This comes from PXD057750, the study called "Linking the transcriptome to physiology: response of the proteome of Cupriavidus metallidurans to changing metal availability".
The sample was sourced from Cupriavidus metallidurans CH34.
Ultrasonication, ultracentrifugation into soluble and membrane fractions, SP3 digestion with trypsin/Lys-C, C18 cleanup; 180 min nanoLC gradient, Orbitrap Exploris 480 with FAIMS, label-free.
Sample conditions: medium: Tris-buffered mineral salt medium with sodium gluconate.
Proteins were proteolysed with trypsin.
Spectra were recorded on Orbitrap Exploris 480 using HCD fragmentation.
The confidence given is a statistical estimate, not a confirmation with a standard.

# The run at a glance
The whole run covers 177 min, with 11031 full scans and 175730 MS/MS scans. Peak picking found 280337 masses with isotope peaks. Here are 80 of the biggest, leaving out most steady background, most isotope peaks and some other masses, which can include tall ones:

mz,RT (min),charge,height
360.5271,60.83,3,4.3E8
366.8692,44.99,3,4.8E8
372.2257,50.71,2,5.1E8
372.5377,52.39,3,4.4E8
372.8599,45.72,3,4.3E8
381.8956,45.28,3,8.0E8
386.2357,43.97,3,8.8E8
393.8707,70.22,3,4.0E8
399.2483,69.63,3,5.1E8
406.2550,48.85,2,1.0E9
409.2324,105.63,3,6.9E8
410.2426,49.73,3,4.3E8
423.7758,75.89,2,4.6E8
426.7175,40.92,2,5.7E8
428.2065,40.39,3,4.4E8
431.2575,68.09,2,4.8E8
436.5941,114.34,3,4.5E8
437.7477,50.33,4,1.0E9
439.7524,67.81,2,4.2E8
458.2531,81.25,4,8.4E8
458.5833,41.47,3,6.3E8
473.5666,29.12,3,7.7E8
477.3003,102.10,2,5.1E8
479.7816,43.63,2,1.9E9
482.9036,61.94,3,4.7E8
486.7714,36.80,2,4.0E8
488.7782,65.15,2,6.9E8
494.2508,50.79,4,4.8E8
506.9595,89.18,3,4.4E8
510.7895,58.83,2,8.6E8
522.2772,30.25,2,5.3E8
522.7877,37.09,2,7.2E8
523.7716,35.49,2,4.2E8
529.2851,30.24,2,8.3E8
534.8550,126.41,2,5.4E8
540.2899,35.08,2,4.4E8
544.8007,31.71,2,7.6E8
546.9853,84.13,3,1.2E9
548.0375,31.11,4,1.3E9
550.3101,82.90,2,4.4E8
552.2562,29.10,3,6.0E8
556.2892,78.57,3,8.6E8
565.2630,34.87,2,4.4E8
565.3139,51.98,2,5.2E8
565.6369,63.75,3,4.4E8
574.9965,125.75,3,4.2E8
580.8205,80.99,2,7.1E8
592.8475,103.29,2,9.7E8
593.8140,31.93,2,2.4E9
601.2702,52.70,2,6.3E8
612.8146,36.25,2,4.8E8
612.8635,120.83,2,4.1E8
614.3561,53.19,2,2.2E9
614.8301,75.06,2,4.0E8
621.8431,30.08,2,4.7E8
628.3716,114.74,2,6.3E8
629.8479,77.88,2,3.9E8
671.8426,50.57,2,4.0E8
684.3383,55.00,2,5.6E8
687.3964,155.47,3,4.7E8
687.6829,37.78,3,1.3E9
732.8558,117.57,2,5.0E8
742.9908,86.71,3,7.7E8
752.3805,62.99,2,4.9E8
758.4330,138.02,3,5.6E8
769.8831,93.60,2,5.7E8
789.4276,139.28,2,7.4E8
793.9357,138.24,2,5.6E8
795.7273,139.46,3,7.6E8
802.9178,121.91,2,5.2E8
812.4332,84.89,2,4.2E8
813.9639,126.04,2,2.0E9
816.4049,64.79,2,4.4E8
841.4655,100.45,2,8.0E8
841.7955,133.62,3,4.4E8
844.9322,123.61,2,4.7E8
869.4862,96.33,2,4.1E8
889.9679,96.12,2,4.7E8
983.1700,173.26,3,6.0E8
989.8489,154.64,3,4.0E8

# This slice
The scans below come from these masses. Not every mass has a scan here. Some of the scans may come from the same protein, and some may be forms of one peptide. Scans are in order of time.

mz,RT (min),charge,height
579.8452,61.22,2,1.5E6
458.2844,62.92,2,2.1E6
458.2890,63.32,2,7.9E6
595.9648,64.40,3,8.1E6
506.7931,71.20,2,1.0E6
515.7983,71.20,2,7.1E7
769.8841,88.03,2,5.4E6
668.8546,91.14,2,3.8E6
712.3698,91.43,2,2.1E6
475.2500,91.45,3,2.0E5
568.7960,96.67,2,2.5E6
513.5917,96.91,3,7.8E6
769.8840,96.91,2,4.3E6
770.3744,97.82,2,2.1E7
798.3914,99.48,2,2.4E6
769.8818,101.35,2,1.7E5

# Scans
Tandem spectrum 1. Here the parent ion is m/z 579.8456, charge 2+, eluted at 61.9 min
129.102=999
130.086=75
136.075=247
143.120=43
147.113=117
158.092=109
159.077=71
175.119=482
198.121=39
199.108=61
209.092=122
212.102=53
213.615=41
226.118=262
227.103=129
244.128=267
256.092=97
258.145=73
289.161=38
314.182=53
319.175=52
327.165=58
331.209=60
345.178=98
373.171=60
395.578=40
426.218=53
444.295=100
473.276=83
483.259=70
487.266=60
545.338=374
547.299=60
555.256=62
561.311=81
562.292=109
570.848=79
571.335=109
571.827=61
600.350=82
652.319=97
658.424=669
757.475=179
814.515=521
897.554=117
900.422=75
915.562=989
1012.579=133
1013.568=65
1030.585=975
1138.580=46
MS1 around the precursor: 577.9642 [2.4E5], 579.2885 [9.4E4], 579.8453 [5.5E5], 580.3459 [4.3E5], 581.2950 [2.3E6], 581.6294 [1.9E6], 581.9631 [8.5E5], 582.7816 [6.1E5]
Fragment ions: y1 +R 175.119, y3 +GV 331.209, y4 +L 444.295, y5 +T 545.338, y6 +I 658.424, y8 +GV 814.515, y9 +T 915.562, y10 +D 1030.585, b2 +KD 244.128, b3 +T 345.178, y1-NH3 158.092, y3-NH3 314.182, y9-H2O 897.554, y10-H2O 1012.579, y10-NH3 1013.568, b2-H2O 226.118, b2-NH3 227.103, b3-H2O 327.165, b5-H2O 483.259, precursor-H2O 2+ 570.848, precursor-NH3 2+ 571.335, int TG 159.077, int TGV 258.145, int DTGV 373.171
Sequence: KDTGVITLGVR, 0.99

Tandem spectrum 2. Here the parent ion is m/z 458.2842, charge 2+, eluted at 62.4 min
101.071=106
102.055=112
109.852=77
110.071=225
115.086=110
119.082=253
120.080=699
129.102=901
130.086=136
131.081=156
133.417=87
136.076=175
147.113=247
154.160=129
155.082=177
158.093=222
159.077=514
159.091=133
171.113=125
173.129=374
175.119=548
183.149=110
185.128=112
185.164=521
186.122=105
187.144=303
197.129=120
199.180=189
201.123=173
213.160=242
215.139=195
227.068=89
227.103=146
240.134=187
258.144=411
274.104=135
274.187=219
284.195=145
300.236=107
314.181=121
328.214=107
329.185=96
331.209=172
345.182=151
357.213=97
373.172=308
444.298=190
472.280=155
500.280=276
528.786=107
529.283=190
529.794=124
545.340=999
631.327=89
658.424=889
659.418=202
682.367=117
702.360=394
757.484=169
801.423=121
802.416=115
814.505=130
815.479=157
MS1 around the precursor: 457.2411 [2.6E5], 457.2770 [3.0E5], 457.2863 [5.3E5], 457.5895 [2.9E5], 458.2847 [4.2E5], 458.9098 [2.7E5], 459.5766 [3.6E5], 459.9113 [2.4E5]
Compared with scan 1, the neutral mass is about 243.12 Da lighter. Recurring here: scan 1's y1, y3, y5, y6 and y8.
Fragment ions: y1 +R 175.119, y2 +V 274.187, y3 +G 331.209, y5 +TL 545.340, y6 +I 658.424, y7 +V 757.484, y8 +G 814.505, b2 +TG 159.077, b3 +V 258.144, b5 +IT 472.280, y1-NH3 158.093, y3-NH3 314.181, b3-H2O 240.134, a2 131.081
Sequence: TGVITLGVR, 0.99

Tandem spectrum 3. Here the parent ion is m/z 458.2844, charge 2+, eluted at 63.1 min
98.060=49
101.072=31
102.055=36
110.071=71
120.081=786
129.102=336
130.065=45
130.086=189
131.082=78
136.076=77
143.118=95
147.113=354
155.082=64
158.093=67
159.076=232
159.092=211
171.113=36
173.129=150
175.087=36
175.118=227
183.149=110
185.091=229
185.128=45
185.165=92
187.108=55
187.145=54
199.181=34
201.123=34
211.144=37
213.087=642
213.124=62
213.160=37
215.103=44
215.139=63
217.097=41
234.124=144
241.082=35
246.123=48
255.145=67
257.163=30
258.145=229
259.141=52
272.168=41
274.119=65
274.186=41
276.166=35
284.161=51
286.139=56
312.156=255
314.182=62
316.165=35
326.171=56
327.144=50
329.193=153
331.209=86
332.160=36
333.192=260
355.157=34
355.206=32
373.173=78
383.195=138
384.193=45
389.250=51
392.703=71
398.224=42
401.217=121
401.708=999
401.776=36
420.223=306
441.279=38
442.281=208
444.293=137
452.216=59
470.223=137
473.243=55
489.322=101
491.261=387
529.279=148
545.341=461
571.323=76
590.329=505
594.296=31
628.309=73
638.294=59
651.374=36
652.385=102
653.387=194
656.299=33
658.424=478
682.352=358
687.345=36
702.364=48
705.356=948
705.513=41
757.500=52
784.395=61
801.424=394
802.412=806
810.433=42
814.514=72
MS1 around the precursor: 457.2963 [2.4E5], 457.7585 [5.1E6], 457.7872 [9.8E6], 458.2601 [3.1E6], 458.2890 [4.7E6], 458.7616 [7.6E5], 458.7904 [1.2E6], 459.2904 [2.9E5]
The same precursor as scan 2. Recurring here: that scan's b3, y1, y2, y3, y5, y6, y7 and y8.
Fragment ions: y1 +R 175.118, y2 +V 274.186, y3 +G 331.209, y4 +L 444.293, y5 +T 545.341, y6 +I 658.424, y7 +V 757.500, y8 +G 814.514, b2 +TG 159.076, b3 +V 258.145, y1-NH3 158.093, y2-NH3 257.163, y3-NH3 314.182, a2 131.082
Sequence: TGVITLGVR, 0.99

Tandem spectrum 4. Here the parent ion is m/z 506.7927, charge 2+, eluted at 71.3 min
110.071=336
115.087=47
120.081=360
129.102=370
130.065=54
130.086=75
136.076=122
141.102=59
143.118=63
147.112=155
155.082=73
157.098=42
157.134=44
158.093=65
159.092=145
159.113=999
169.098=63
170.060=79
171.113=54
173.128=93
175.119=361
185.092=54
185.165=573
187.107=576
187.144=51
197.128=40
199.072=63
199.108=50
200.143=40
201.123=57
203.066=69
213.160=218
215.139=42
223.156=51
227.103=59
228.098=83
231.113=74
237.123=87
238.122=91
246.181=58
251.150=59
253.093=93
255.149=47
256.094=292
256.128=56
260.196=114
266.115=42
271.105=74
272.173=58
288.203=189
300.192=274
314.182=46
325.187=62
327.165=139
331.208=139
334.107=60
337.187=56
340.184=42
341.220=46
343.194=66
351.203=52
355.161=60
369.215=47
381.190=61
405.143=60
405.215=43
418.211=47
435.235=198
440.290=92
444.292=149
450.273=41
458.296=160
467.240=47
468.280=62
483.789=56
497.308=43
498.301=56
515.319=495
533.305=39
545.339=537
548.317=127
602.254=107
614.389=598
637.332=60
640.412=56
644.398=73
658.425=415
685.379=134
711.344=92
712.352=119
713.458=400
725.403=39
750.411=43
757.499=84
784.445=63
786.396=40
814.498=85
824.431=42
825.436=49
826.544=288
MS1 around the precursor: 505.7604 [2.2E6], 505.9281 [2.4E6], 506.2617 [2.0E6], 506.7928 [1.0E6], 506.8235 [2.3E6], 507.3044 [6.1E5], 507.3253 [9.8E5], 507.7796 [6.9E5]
Against scan 3, the neutral mass is about 97.02 Da heavier. The peaks in common include scan 3's y1, y3, y4, y5, y6 and y7. Shifted by that mass: scan 3's b2 to 256.094 (b3 here), b3 to 355.161 (b4 here).
Fragment ions: y1 +R 175.119, y3 +GV 331.208, y4 +L 444.292, y5 +T 545.339, y6 +I 658.425, y7 +V 757.499, b2 +DT[Dehydrated] 199.072, b3 +G 256.094, b4 +V 355.161, y1-NH3 158.093, y3-NH3 314.182, y6-H2O 640.412, a3 228.098, a4 327.165
Sequence: DT[Dehydrated]GVITLGVR, 0.55; alternatively D[Dehydrated]TGVITLGVR, 0.35
The peaks do not settle the modification site.

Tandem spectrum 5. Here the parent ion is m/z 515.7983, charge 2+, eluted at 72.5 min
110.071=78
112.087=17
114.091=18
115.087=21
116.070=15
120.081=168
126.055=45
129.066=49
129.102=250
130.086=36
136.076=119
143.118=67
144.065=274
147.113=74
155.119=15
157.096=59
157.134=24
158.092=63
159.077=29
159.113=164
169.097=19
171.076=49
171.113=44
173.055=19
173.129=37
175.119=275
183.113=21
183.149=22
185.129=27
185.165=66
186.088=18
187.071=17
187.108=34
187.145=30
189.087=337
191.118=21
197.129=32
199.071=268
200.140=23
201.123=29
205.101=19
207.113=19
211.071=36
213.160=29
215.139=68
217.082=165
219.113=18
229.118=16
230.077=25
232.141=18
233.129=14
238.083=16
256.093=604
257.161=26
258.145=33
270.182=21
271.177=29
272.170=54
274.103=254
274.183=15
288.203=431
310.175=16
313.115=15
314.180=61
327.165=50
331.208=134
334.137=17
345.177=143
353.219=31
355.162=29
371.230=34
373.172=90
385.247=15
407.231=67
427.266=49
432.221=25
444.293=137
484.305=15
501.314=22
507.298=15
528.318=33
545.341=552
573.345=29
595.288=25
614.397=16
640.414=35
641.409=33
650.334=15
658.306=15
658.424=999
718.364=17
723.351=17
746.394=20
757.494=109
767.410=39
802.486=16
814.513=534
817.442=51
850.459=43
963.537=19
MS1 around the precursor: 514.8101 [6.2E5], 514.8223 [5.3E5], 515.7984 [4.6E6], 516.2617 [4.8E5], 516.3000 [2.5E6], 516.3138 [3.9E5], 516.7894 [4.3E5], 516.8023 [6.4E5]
Against scan 3, the neutral mass is about 115.03 Da heavier. Recurring here: that scan's y1, y2, y3, y4, y5, y6, y7 and y8. Moved by the same mass: scan 3's b2 to 274.103 (b3 here), b3 to 373.172 (b4 here).
Fragment ions: y1 +R 175.119, y2 +V 274.183, y3 +G 331.208, y4 +L 444.293, y5 +T 545.341, y6 +I 658.424, y7 +V 757.494, y8 +G 814.513, b2 +DT 217.082, b3 +G 274.103, b4 +V 373.172, y1-NH3 158.092, y2-NH3 257.161, y3-NH3 314.180, y4-NH3 427.266, y5-NH3 528.318, y6-H2O 640.414, b2-H2O 199.071, b3-H2O 256.093, b4-H2O 355.162, a2 189.087, a4 345.177, int GV-CO 129.102, int LG-CO 143.118, int GV 157.096, int TG 159.077, int LG 171.113, int VI-CO 185.165, int IT-CO 187.145, int IT-H2O 197.129, int VI 213.160, int IT 215.139, int TGV 258.145, int GVI 270.182, int TGVI 371.230, Imm-R-NH3 112.087
Sequence: DTGVITLGVR, 0.99

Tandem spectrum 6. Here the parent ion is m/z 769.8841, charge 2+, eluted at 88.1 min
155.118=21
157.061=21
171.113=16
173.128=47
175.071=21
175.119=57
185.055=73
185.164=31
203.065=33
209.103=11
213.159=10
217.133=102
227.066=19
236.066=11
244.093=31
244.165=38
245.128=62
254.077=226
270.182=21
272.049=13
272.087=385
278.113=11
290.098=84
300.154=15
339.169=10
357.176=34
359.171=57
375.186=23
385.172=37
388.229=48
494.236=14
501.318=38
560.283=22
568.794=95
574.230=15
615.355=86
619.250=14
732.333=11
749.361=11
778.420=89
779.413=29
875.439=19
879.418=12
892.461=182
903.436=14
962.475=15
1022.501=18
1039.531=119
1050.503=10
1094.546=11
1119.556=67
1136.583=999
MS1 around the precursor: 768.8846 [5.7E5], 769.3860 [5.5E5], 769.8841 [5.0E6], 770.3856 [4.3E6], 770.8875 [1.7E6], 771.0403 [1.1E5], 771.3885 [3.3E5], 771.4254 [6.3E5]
Fragment ions: y1 +R 175.119, y4 +GGV 388.229, y5 +L 501.318, y6 +N 615.355, y7 +Y 778.420, y8 +N 892.461, y9 +F 1039.531, y10 +P 1136.583, y10 2+ 568.794, b2 +DS 203.065, b3 +S 290.098, y8-NH3 875.439, y9-NH3 1022.501, y10-NH3 1119.556, y10-NH3 2+ 560.283, b2-H2O 185.055, b3-H2O 272.087, b4-H2O 385.172, a2 175.071, int LG 171.113, int PF-CO 217.133, int PF 245.128, int NY 278.113, int PFN 359.171, int PFNYNL 749.361
Sequence: DSSIPFNYNLGGVR, 0.99

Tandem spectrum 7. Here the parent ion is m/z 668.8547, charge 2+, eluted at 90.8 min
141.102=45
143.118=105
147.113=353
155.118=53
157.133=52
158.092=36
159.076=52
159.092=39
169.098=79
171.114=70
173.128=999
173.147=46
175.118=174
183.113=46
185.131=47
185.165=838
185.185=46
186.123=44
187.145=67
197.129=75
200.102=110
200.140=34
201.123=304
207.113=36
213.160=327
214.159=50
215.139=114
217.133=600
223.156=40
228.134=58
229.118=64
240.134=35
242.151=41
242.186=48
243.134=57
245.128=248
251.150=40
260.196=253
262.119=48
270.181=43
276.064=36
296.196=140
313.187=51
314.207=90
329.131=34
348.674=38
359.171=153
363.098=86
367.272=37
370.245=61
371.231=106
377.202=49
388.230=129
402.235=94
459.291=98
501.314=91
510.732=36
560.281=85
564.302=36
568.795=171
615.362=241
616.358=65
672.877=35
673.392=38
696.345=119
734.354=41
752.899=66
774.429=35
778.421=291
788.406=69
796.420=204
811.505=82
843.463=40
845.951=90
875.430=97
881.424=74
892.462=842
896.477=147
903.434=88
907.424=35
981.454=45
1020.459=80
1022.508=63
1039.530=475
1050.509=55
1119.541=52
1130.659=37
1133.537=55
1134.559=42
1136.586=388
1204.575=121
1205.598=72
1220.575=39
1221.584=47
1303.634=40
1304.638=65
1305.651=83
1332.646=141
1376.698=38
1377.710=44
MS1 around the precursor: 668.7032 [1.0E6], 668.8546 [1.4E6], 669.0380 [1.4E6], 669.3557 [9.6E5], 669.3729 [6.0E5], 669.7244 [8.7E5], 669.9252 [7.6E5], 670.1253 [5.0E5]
Against scan 6, this peptide measures about 202.06 Da lighter. Shared peaks include that scan's y4, y5, y6, y7, y8, y9, y10 and y10 2+.
Fragment ions: y1 +R 175.118, y4 +GGV 388.230, y5 +L 501.314, y6 +N 615.362, y7 +Y 778.421, y8 +N 892.462, y9 +F 1039.530, y10 +P 1136.586, y10 2+ 568.795, b2 +SI 201.123, y1-NH3 158.092, y8-NH3 875.430, y9-NH3 1022.508, y10-NH3 2+ 560.281, b2-H2O 183.113, a2 173.128, a3 270.181, int LGG 228.134, int PFN 359.171
Sequence: SIPFNYNLGGVR, 0.99

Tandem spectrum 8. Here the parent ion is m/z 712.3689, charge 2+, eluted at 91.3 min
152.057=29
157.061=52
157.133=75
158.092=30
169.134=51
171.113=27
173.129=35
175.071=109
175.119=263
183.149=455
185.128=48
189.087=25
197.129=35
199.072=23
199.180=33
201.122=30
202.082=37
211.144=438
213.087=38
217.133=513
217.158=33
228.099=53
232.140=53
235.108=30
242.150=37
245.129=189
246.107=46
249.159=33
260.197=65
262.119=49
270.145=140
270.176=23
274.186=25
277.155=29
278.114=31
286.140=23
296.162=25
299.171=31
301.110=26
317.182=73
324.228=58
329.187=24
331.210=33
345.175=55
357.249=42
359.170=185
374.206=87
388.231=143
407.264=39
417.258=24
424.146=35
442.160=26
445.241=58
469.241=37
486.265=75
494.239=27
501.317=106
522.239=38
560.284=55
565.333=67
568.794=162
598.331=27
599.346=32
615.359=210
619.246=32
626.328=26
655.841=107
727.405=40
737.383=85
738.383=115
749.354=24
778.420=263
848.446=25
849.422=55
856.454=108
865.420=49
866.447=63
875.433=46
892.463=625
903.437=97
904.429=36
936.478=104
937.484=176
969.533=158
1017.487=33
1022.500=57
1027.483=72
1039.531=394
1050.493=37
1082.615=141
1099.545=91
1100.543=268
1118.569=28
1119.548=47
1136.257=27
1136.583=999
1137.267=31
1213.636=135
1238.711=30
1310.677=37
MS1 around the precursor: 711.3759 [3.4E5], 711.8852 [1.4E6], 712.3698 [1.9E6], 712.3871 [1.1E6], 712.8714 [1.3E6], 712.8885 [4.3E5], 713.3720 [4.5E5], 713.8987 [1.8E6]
Relative to scan 7, the neutral mass is about 87.03 Da heavier. Shared peaks include scan 7's y4, y5, y6, y7, y8, y9, y10 and y10 2+.
Fragment ions: y1 +R 175.119, y2 +V 274.186, y3 +G 331.210, y4 +G 388.231, y5 +L 501.317, y6 +N 615.359, y7 +Y 778.420, y8 +N 892.463, y9 +F 1039.531, y10 +P 1136.583, y10 2+ 568.794, b2 +SS 175.071, y1-NH3 158.092, y6-NH3 598.331, y8-NH3 875.433, y9-NH3 1022.500, y10-NH3 1119.548, y10-NH3 2+ 560.284, b2-H2O 157.061, b3-H2O 270.145, int PFN 359.170, int SIPF 445.241
Sequence: SSIPFNYNLGGVR, 0.99

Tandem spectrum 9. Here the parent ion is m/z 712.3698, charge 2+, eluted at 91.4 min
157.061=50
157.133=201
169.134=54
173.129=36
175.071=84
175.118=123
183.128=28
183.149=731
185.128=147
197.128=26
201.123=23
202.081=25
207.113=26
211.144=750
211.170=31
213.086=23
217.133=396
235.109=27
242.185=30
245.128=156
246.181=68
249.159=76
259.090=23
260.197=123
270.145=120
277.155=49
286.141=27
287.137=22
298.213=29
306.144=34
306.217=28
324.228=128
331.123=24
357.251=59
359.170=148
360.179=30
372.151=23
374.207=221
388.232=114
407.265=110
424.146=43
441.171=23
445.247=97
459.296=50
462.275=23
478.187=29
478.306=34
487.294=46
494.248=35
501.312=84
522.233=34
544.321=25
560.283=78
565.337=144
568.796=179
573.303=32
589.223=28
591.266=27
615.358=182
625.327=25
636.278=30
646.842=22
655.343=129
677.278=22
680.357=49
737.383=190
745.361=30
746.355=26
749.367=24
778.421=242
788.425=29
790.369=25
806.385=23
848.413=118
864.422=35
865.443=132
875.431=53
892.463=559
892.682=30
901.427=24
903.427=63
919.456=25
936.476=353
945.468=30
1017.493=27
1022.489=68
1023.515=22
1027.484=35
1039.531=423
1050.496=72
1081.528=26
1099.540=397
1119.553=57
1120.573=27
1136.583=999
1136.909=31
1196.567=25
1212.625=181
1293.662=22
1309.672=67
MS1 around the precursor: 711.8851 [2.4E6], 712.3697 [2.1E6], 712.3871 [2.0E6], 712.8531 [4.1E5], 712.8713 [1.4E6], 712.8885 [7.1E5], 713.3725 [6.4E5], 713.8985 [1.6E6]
The same precursor as scan 8 and at about the same time. Recurring here: scan 8's y4, y5, y6, y7, y8, y9, y10 and y10 2+.
Fragment ions: y1 +R 175.118, y4 +GGV 388.232, y5 +L 501.312, y6 +N 615.358, y7 +Y 778.421, y8 +N 892.463, y9 +F 1039.531, y10 +P 1136.583, y10 2+ 568.796, b2 +SS 175.071, y8-NH3 875.431, y10-NH3 1119.553, y10-NH3 2+ 560.283, b2-H2O 157.061, b3-H2O 270.145, int PFN 359.170, int SIPF 445.247, int PFNY 522.233, int PFNYN 636.278
Sequence: SSIPFNYNLGGVR, 0.99

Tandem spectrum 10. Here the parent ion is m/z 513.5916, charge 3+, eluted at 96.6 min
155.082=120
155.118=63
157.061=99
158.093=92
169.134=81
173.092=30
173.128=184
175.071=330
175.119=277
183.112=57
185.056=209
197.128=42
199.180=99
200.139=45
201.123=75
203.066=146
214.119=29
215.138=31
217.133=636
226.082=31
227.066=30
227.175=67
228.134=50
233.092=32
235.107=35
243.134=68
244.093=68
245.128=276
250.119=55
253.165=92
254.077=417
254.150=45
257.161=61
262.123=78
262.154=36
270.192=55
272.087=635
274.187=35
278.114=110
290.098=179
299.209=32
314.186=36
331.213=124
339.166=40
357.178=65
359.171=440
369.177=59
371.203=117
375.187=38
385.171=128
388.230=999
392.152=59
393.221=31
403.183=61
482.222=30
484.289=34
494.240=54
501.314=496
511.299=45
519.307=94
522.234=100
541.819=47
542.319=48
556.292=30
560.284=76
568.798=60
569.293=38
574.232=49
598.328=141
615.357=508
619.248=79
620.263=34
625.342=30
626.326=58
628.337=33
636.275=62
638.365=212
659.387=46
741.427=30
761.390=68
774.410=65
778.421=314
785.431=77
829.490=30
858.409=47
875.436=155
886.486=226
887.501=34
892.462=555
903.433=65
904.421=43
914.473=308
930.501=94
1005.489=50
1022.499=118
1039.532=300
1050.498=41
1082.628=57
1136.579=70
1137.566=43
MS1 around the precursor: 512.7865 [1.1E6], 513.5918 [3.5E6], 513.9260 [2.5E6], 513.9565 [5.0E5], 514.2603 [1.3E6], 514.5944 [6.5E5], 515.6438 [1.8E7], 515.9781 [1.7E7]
The same neutral mass as scan 6, at another charge, but 8 min later. Recurring here: scan 6's y4, y5, y6, y7, y8, y9, y10 and y10 2+.
Fragment ions: y1 +R 175.119, y2 +V 274.187, y3 +G 331.213, y4 +G 388.230, y5 +L 501.314, y6 +N 615.357, y7 +Y 778.421, y8 +N 892.462, y9 +F 1039.532, y10 +P 1136.579, y10 2+ 568.798, y11 2+ +I 625.342, b2 +DS 203.066, b3 +S 290.098, b4 +I 403.183, y1-NH3 158.093, y2-NH3 257.161, y3-NH3 314.186, y4-NH3 371.203, y5-NH3 484.289, y6-NH3 598.328, y7-NH3 761.390, y8-NH3 875.436, y9-NH3 1022.499, y10-NH3 2+ 560.284, b2-H2O 185.056, b3-H2O 272.087, b4-H2O 385.171, b5-H2O 482.222, a2 175.071, a4 375.187, int SI-CO 173.128, int SI-H2O 183.112, int NL-CO 200.139, int SI 201.123, int GGV 214.119, int PF-CO 217.133, int NL 228.134, int PF 245.128, int NY-CO 250.119, int NY 278.114, int PFN 359.171, int PFNY 522.234, int PFNYN 636.275
Sequence: DSSIPFNYNLGGVR, 0.99

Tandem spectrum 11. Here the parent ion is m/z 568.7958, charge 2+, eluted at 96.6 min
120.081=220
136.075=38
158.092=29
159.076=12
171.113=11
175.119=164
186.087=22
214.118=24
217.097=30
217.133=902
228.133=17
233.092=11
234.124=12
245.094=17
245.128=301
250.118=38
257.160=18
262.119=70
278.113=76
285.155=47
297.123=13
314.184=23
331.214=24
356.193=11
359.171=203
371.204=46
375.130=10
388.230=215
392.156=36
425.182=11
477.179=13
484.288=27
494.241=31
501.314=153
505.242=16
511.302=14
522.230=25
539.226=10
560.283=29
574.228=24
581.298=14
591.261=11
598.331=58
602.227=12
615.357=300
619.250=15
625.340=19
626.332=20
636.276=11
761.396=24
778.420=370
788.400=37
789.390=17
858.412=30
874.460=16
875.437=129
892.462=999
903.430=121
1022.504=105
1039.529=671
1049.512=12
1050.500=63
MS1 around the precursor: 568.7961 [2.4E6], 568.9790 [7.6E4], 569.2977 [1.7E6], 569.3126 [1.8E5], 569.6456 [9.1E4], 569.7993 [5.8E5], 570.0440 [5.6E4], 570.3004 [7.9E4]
Against scan 7, the neutral mass is about 200.12 Da lighter. Shared peaks include that scan's y1, y4, y5, y6, y7, y8 and y9.
Fragment ions: y1 +R 175.119, y4 +GGV 388.230, y5 +L 501.314, y6 +N 615.357, y7 +Y 778.420, y8 +N 892.462, y9 +F 1039.529, b2 +PF 245.128, b3 +N 359.171, b4 +Y 522.230, b5 +N 636.276, y1-NH3 158.092, y2-NH3 257.160, y3-NH3 314.184, y4-NH3 371.204, y5-NH3 484.288, y6-NH3 598.331, y7-NH3 761.396, y8-NH3 875.437, y9-NH3 1022.504, b5-NH3 619.250, a2 217.133, a4 494.241, precursor-NH3 2+ 560.283, int LG 171.113, int GGV 214.118, int NL 228.133, int FN-CO 234.124, int NY-CO 250.118, int FN 262.119, int NY 278.113, int NLG 285.155, int NYN 392.156, int FNY 425.182, int NYNL 505.242, int FNYN 539.226, Imm-F 120.081, Imm-Y 136.075
Sequence: PFNYNLGGVR, 0.99

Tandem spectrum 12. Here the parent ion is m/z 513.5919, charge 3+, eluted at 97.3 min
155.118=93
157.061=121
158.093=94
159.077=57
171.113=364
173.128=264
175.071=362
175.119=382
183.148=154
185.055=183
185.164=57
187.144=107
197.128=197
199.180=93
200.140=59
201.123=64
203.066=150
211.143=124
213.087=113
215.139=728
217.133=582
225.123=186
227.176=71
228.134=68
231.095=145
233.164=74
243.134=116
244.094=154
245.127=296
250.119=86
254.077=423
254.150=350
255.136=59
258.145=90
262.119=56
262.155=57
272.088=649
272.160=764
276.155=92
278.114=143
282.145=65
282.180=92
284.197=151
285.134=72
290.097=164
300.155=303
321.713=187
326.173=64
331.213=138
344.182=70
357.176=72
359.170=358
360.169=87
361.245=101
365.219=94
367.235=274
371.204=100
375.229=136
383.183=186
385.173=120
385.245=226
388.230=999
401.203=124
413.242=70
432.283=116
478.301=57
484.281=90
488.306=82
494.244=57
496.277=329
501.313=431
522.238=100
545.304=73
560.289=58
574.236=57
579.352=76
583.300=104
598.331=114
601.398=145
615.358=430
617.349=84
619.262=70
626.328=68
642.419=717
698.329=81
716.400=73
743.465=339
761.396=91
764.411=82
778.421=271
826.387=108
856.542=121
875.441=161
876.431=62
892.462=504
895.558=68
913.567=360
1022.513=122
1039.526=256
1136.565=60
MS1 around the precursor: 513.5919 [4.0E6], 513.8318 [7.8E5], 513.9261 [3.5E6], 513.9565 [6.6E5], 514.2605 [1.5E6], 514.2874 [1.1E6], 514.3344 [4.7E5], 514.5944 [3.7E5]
The same neutral mass as scan 6, at another charge, but 9 min later. The peaks in common include scan 6's b3, y1, y4, y5, y6, y7, y8 and y9.
Fragment ions: y1 +R 175.119, y4 +GGV 388.230, y5 +L 501.313, y6 +N 615.358, y7 +Y 778.421, y8 +N 892.462, y9 +F 1039.526, b2 +DS 203.066, b3 +S 290.097, y1-NH3 158.093, y4-NH3 371.204, y5-NH3 484.281, y6-NH3 598.331, y7-NH3 761.396, y8-NH3 875.441, y9-NH3 1022.513, b2-H2O 185.055, b3-H2O 272.088, b4-H2O 385.173, a2 175.071, int LGG 228.134, int PFN 359.170
Sequence: DSSIPFNYNLGGVR, 0.99

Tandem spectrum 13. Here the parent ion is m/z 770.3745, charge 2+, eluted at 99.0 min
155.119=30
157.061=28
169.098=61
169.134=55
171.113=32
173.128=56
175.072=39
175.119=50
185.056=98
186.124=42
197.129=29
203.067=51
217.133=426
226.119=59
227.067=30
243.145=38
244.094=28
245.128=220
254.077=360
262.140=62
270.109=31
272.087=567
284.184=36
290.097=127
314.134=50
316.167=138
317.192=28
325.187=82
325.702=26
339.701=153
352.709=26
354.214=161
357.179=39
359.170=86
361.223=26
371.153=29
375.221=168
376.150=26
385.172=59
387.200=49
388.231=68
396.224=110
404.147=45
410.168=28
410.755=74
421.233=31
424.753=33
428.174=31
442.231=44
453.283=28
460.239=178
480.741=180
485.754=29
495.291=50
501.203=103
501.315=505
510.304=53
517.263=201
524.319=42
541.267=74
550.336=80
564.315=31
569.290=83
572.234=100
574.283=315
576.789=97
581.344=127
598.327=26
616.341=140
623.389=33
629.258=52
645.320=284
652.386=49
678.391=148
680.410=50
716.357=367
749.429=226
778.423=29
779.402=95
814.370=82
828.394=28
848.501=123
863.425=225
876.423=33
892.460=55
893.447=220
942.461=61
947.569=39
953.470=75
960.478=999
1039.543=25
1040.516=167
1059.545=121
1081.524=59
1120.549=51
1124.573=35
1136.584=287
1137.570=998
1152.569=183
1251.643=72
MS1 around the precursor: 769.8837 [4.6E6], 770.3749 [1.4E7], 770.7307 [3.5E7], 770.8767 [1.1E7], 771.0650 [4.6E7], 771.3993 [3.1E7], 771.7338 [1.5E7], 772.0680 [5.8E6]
Relative to scan 12, this peptide measures about 0.98 Da heavier. Recurring here: scan 12's b2, b3, y1, y4 and y5. Moved by the same mass: that scan's y6 to 616.341, y7 to 779.402, y8 to 893.447, y9 to 1040.516.
Fragment ions: y1 +R 175.119, y4 +GGV 388.231, y5 +L 501.315, y6 +N[Deamidated] 616.341, y7 +Y 779.402, y8 +N 893.447, y9 +F 1040.516, y10 +P 1137.570, y10 2+ 569.290, b2 +DS 203.067, b3 +S 290.097, y8-NH3 876.423, y10-NH3 1120.549, b2-H2O 185.056, b3-H2O 272.087, b4-H2O 385.172, a2 175.072, int PFN 359.170
Sequence: DSSIPFNYN[Deamidated]LGGVR, 0.99

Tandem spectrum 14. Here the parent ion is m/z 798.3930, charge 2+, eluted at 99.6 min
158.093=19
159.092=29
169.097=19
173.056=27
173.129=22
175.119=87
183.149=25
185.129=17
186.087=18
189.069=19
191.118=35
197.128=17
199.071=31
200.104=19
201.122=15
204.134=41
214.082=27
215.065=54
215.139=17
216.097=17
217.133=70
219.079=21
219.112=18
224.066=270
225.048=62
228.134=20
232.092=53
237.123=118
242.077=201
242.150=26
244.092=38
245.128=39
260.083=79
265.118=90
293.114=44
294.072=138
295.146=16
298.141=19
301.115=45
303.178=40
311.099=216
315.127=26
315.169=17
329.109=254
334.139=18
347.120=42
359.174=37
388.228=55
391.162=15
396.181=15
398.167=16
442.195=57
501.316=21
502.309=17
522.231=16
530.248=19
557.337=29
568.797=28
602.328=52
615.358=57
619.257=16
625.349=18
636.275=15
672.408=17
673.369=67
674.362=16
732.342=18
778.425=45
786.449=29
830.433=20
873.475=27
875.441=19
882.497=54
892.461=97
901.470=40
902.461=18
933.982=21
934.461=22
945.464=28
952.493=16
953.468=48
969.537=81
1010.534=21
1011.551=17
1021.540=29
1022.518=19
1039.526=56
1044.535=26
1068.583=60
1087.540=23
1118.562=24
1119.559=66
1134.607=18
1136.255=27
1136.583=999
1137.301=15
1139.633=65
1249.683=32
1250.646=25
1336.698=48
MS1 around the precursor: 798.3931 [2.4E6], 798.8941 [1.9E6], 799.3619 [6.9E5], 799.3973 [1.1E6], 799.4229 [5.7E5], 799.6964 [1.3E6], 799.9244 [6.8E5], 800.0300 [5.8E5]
Compared with scan 12, the neutral mass is about 57.02 Da heavier. The peaks in common include that scan's y1, y4, y5, y6, y7, y8 and y9. Shifted by that mass: scan 12's b2 to 260.083, b3 to 347.120.
Fragment ions: y1 +R 175.119, y4 +GGV 388.228, y5 +L 501.316, y6 +N 615.358, y7 +Y 778.425, y8 +N 892.461, y9 +F 1039.526, y10 +P 1136.583, y10 2+ 568.797, y11 +I 1249.683, y11 2+ 625.349, y12 +S 1336.698, b1 +[Carbamidomethyl]-D 173.056, b2 +S 260.083, b3 +S 347.120, y1-NH3 158.093, y8-NH3 875.441, y9-NH3 1022.518, y10-NH3 1119.559, b2-H2O 242.077, b3-H2O 329.109, b4-H2O 442.195, a2 232.092, int SI-CO 173.129, int SI 201.122, int PF-CO 217.133, int NL 228.134, int PF 245.128, int PFN 359.174, int PFNY 522.231, int PFNYN 636.275
Sequence: [Carbamidomethyl]-DSSIPFNYNLGGVR, 0.80; alternatively D[Carbamidomethyl]SSIPFNYNLGGVR, 0.05
The peaks do not settle the modification site.

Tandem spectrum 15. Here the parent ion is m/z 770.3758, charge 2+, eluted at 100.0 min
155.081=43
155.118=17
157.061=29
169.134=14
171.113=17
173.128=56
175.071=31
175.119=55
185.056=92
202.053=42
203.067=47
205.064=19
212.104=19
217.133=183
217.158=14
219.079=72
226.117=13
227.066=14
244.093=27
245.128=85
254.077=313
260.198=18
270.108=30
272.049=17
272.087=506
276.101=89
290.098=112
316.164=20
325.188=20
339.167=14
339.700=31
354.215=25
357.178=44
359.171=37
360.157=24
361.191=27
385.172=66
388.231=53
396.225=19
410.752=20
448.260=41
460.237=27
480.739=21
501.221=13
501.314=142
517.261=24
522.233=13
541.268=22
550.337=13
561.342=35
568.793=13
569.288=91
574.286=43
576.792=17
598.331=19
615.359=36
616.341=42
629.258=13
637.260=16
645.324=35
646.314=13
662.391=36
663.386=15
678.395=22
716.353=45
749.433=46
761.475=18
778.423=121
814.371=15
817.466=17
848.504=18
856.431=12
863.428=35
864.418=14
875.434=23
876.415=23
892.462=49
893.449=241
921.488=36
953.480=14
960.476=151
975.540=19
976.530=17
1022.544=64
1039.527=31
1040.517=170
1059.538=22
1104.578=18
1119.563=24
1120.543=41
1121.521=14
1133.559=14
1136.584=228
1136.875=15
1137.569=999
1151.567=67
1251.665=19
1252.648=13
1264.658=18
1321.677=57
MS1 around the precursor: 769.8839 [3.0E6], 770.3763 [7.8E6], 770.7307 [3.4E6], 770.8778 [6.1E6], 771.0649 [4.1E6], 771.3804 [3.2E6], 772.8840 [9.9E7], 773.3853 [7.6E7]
The same precursor as scan 13. A modification may sit on another residue here, which would move the fragments between the two sites. The peaks in common include scan 13's b3, y1, y4, y5, y8, y9, y10 and y10 2+.
Fragment ions: y1 +R 175.119, y4 +GGV 388.231, y5 +L 501.314, y6 +N 615.359, y7 +Y 778.423, y8 +N[Deamidated] 893.449, y9 +F 1040.517, y10 +P 1137.569, y10 2+ 569.288, b2 +DS 203.067, b3 +S 290.098, y6-NH3 598.331, y8-NH3 876.415, y10-NH3 1120.543, b2-H2O 185.056, b3-H2O 272.087, b4-H2O 385.172, a2 175.071, int LG 171.113, int PF-CO 217.133, int PF 245.128, int PFN[Deamidated] 360.157, int PFN[Deamidated]YN 637.260
Sequence: DSSIPFN[Deamidated]YNLGGVR, 0.95

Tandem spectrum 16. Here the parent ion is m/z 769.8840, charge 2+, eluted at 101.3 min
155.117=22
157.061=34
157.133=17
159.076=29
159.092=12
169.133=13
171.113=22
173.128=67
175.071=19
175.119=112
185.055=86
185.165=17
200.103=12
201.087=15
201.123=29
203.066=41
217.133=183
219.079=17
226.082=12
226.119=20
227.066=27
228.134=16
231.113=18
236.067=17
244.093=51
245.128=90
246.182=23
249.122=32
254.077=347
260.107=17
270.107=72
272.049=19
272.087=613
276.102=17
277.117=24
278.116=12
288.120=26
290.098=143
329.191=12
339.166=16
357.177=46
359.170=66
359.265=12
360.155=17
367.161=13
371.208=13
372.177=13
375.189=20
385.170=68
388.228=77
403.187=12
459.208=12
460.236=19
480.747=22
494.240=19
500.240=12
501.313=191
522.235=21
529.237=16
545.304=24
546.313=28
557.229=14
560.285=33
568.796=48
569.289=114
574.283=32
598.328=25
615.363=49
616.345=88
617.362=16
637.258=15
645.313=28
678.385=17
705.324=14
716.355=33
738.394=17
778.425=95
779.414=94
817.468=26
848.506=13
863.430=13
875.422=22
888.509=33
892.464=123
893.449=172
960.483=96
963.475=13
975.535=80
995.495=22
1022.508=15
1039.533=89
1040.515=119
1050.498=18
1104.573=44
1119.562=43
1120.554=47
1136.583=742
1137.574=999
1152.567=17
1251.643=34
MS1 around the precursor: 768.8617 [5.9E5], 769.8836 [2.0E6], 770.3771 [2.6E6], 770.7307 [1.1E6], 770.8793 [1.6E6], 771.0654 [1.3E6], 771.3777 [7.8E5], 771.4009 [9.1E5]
The same precursor as scan 6, but 13 min later. Shared peaks include that scan's y4, y5, y6, y7, y8, y9, y10 and y10 2+.
Fragment ions: y1 +R 175.119, y4 +GGV 388.228, y5 +L 501.313, y6 +N 615.363, y7 +Y 778.425, y8 +N 892.464, y9 +F 1039.533, y10 +P 1136.583, y10 2+ 568.796, b2 +DS 203.066, b3 +S 290.098, b4 +I 403.187, b5 +P 500.240, y4-NH3 371.208, y6-NH3 598.328, y9-NH3 1022.508, y10-NH3 1119.562, y10-NH3 2+ 560.285, b2-H2O 185.055, b3-H2O 272.087, b4-H2O 385.170, a2 175.071, a4 375.189, int LG 171.113, int SI-CO 173.128, int SI 201.123, int PF-CO 217.133, int NL 228.134, int PF 245.128, int NY 278.116, int PFN 359.170, int PFNY 522.235
Sequence: DSSIPFNYNLGGVR, 0.99

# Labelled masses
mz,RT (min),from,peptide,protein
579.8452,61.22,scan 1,KDTGVITLGVR,gltI
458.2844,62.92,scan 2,TGVITLGVR,gltI
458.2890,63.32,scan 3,TGVITLGVR,gltI
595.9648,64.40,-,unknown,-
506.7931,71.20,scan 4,DT[Dehydrated]GVITLGVR (site uncertain),gltI
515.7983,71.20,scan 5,DTGVITLGVR,gltI
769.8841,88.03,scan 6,DSSIPFNYNLGGVR,gltI
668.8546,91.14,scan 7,SIPFNYNLGGVR,gltI
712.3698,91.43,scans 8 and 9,SSIPFNYNLGGVR,gltI
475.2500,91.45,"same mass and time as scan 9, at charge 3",SSIPFNYNLGGVR,gltI
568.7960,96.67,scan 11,PFNYNLGGVR,gltI
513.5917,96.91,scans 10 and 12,DSSIPFNYNLGGVR,gltI
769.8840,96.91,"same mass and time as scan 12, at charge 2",DSSIPFNYNLGGVR,gltI
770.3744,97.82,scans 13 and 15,DSSIPFNYN[Deamidated]LGGVR,gltI
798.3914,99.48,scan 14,[Carbamidomethyl]-DSSIPFNYNLGGVR (site uncertain),gltI
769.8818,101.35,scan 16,DSSIPFNYNLGGVR,gltI

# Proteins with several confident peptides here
- Scans 1, 2, 3, 4, 5, 6, 7, 8, 9, 10, 11, 12, 13, 14, 15 and 16: 7 peptides of Glutamate and aspartate transporter subunit periplasmic-binding component of ABC superfamily (gltI, Q1LRE1). These scans cover residues 34-58 of its 299 residues.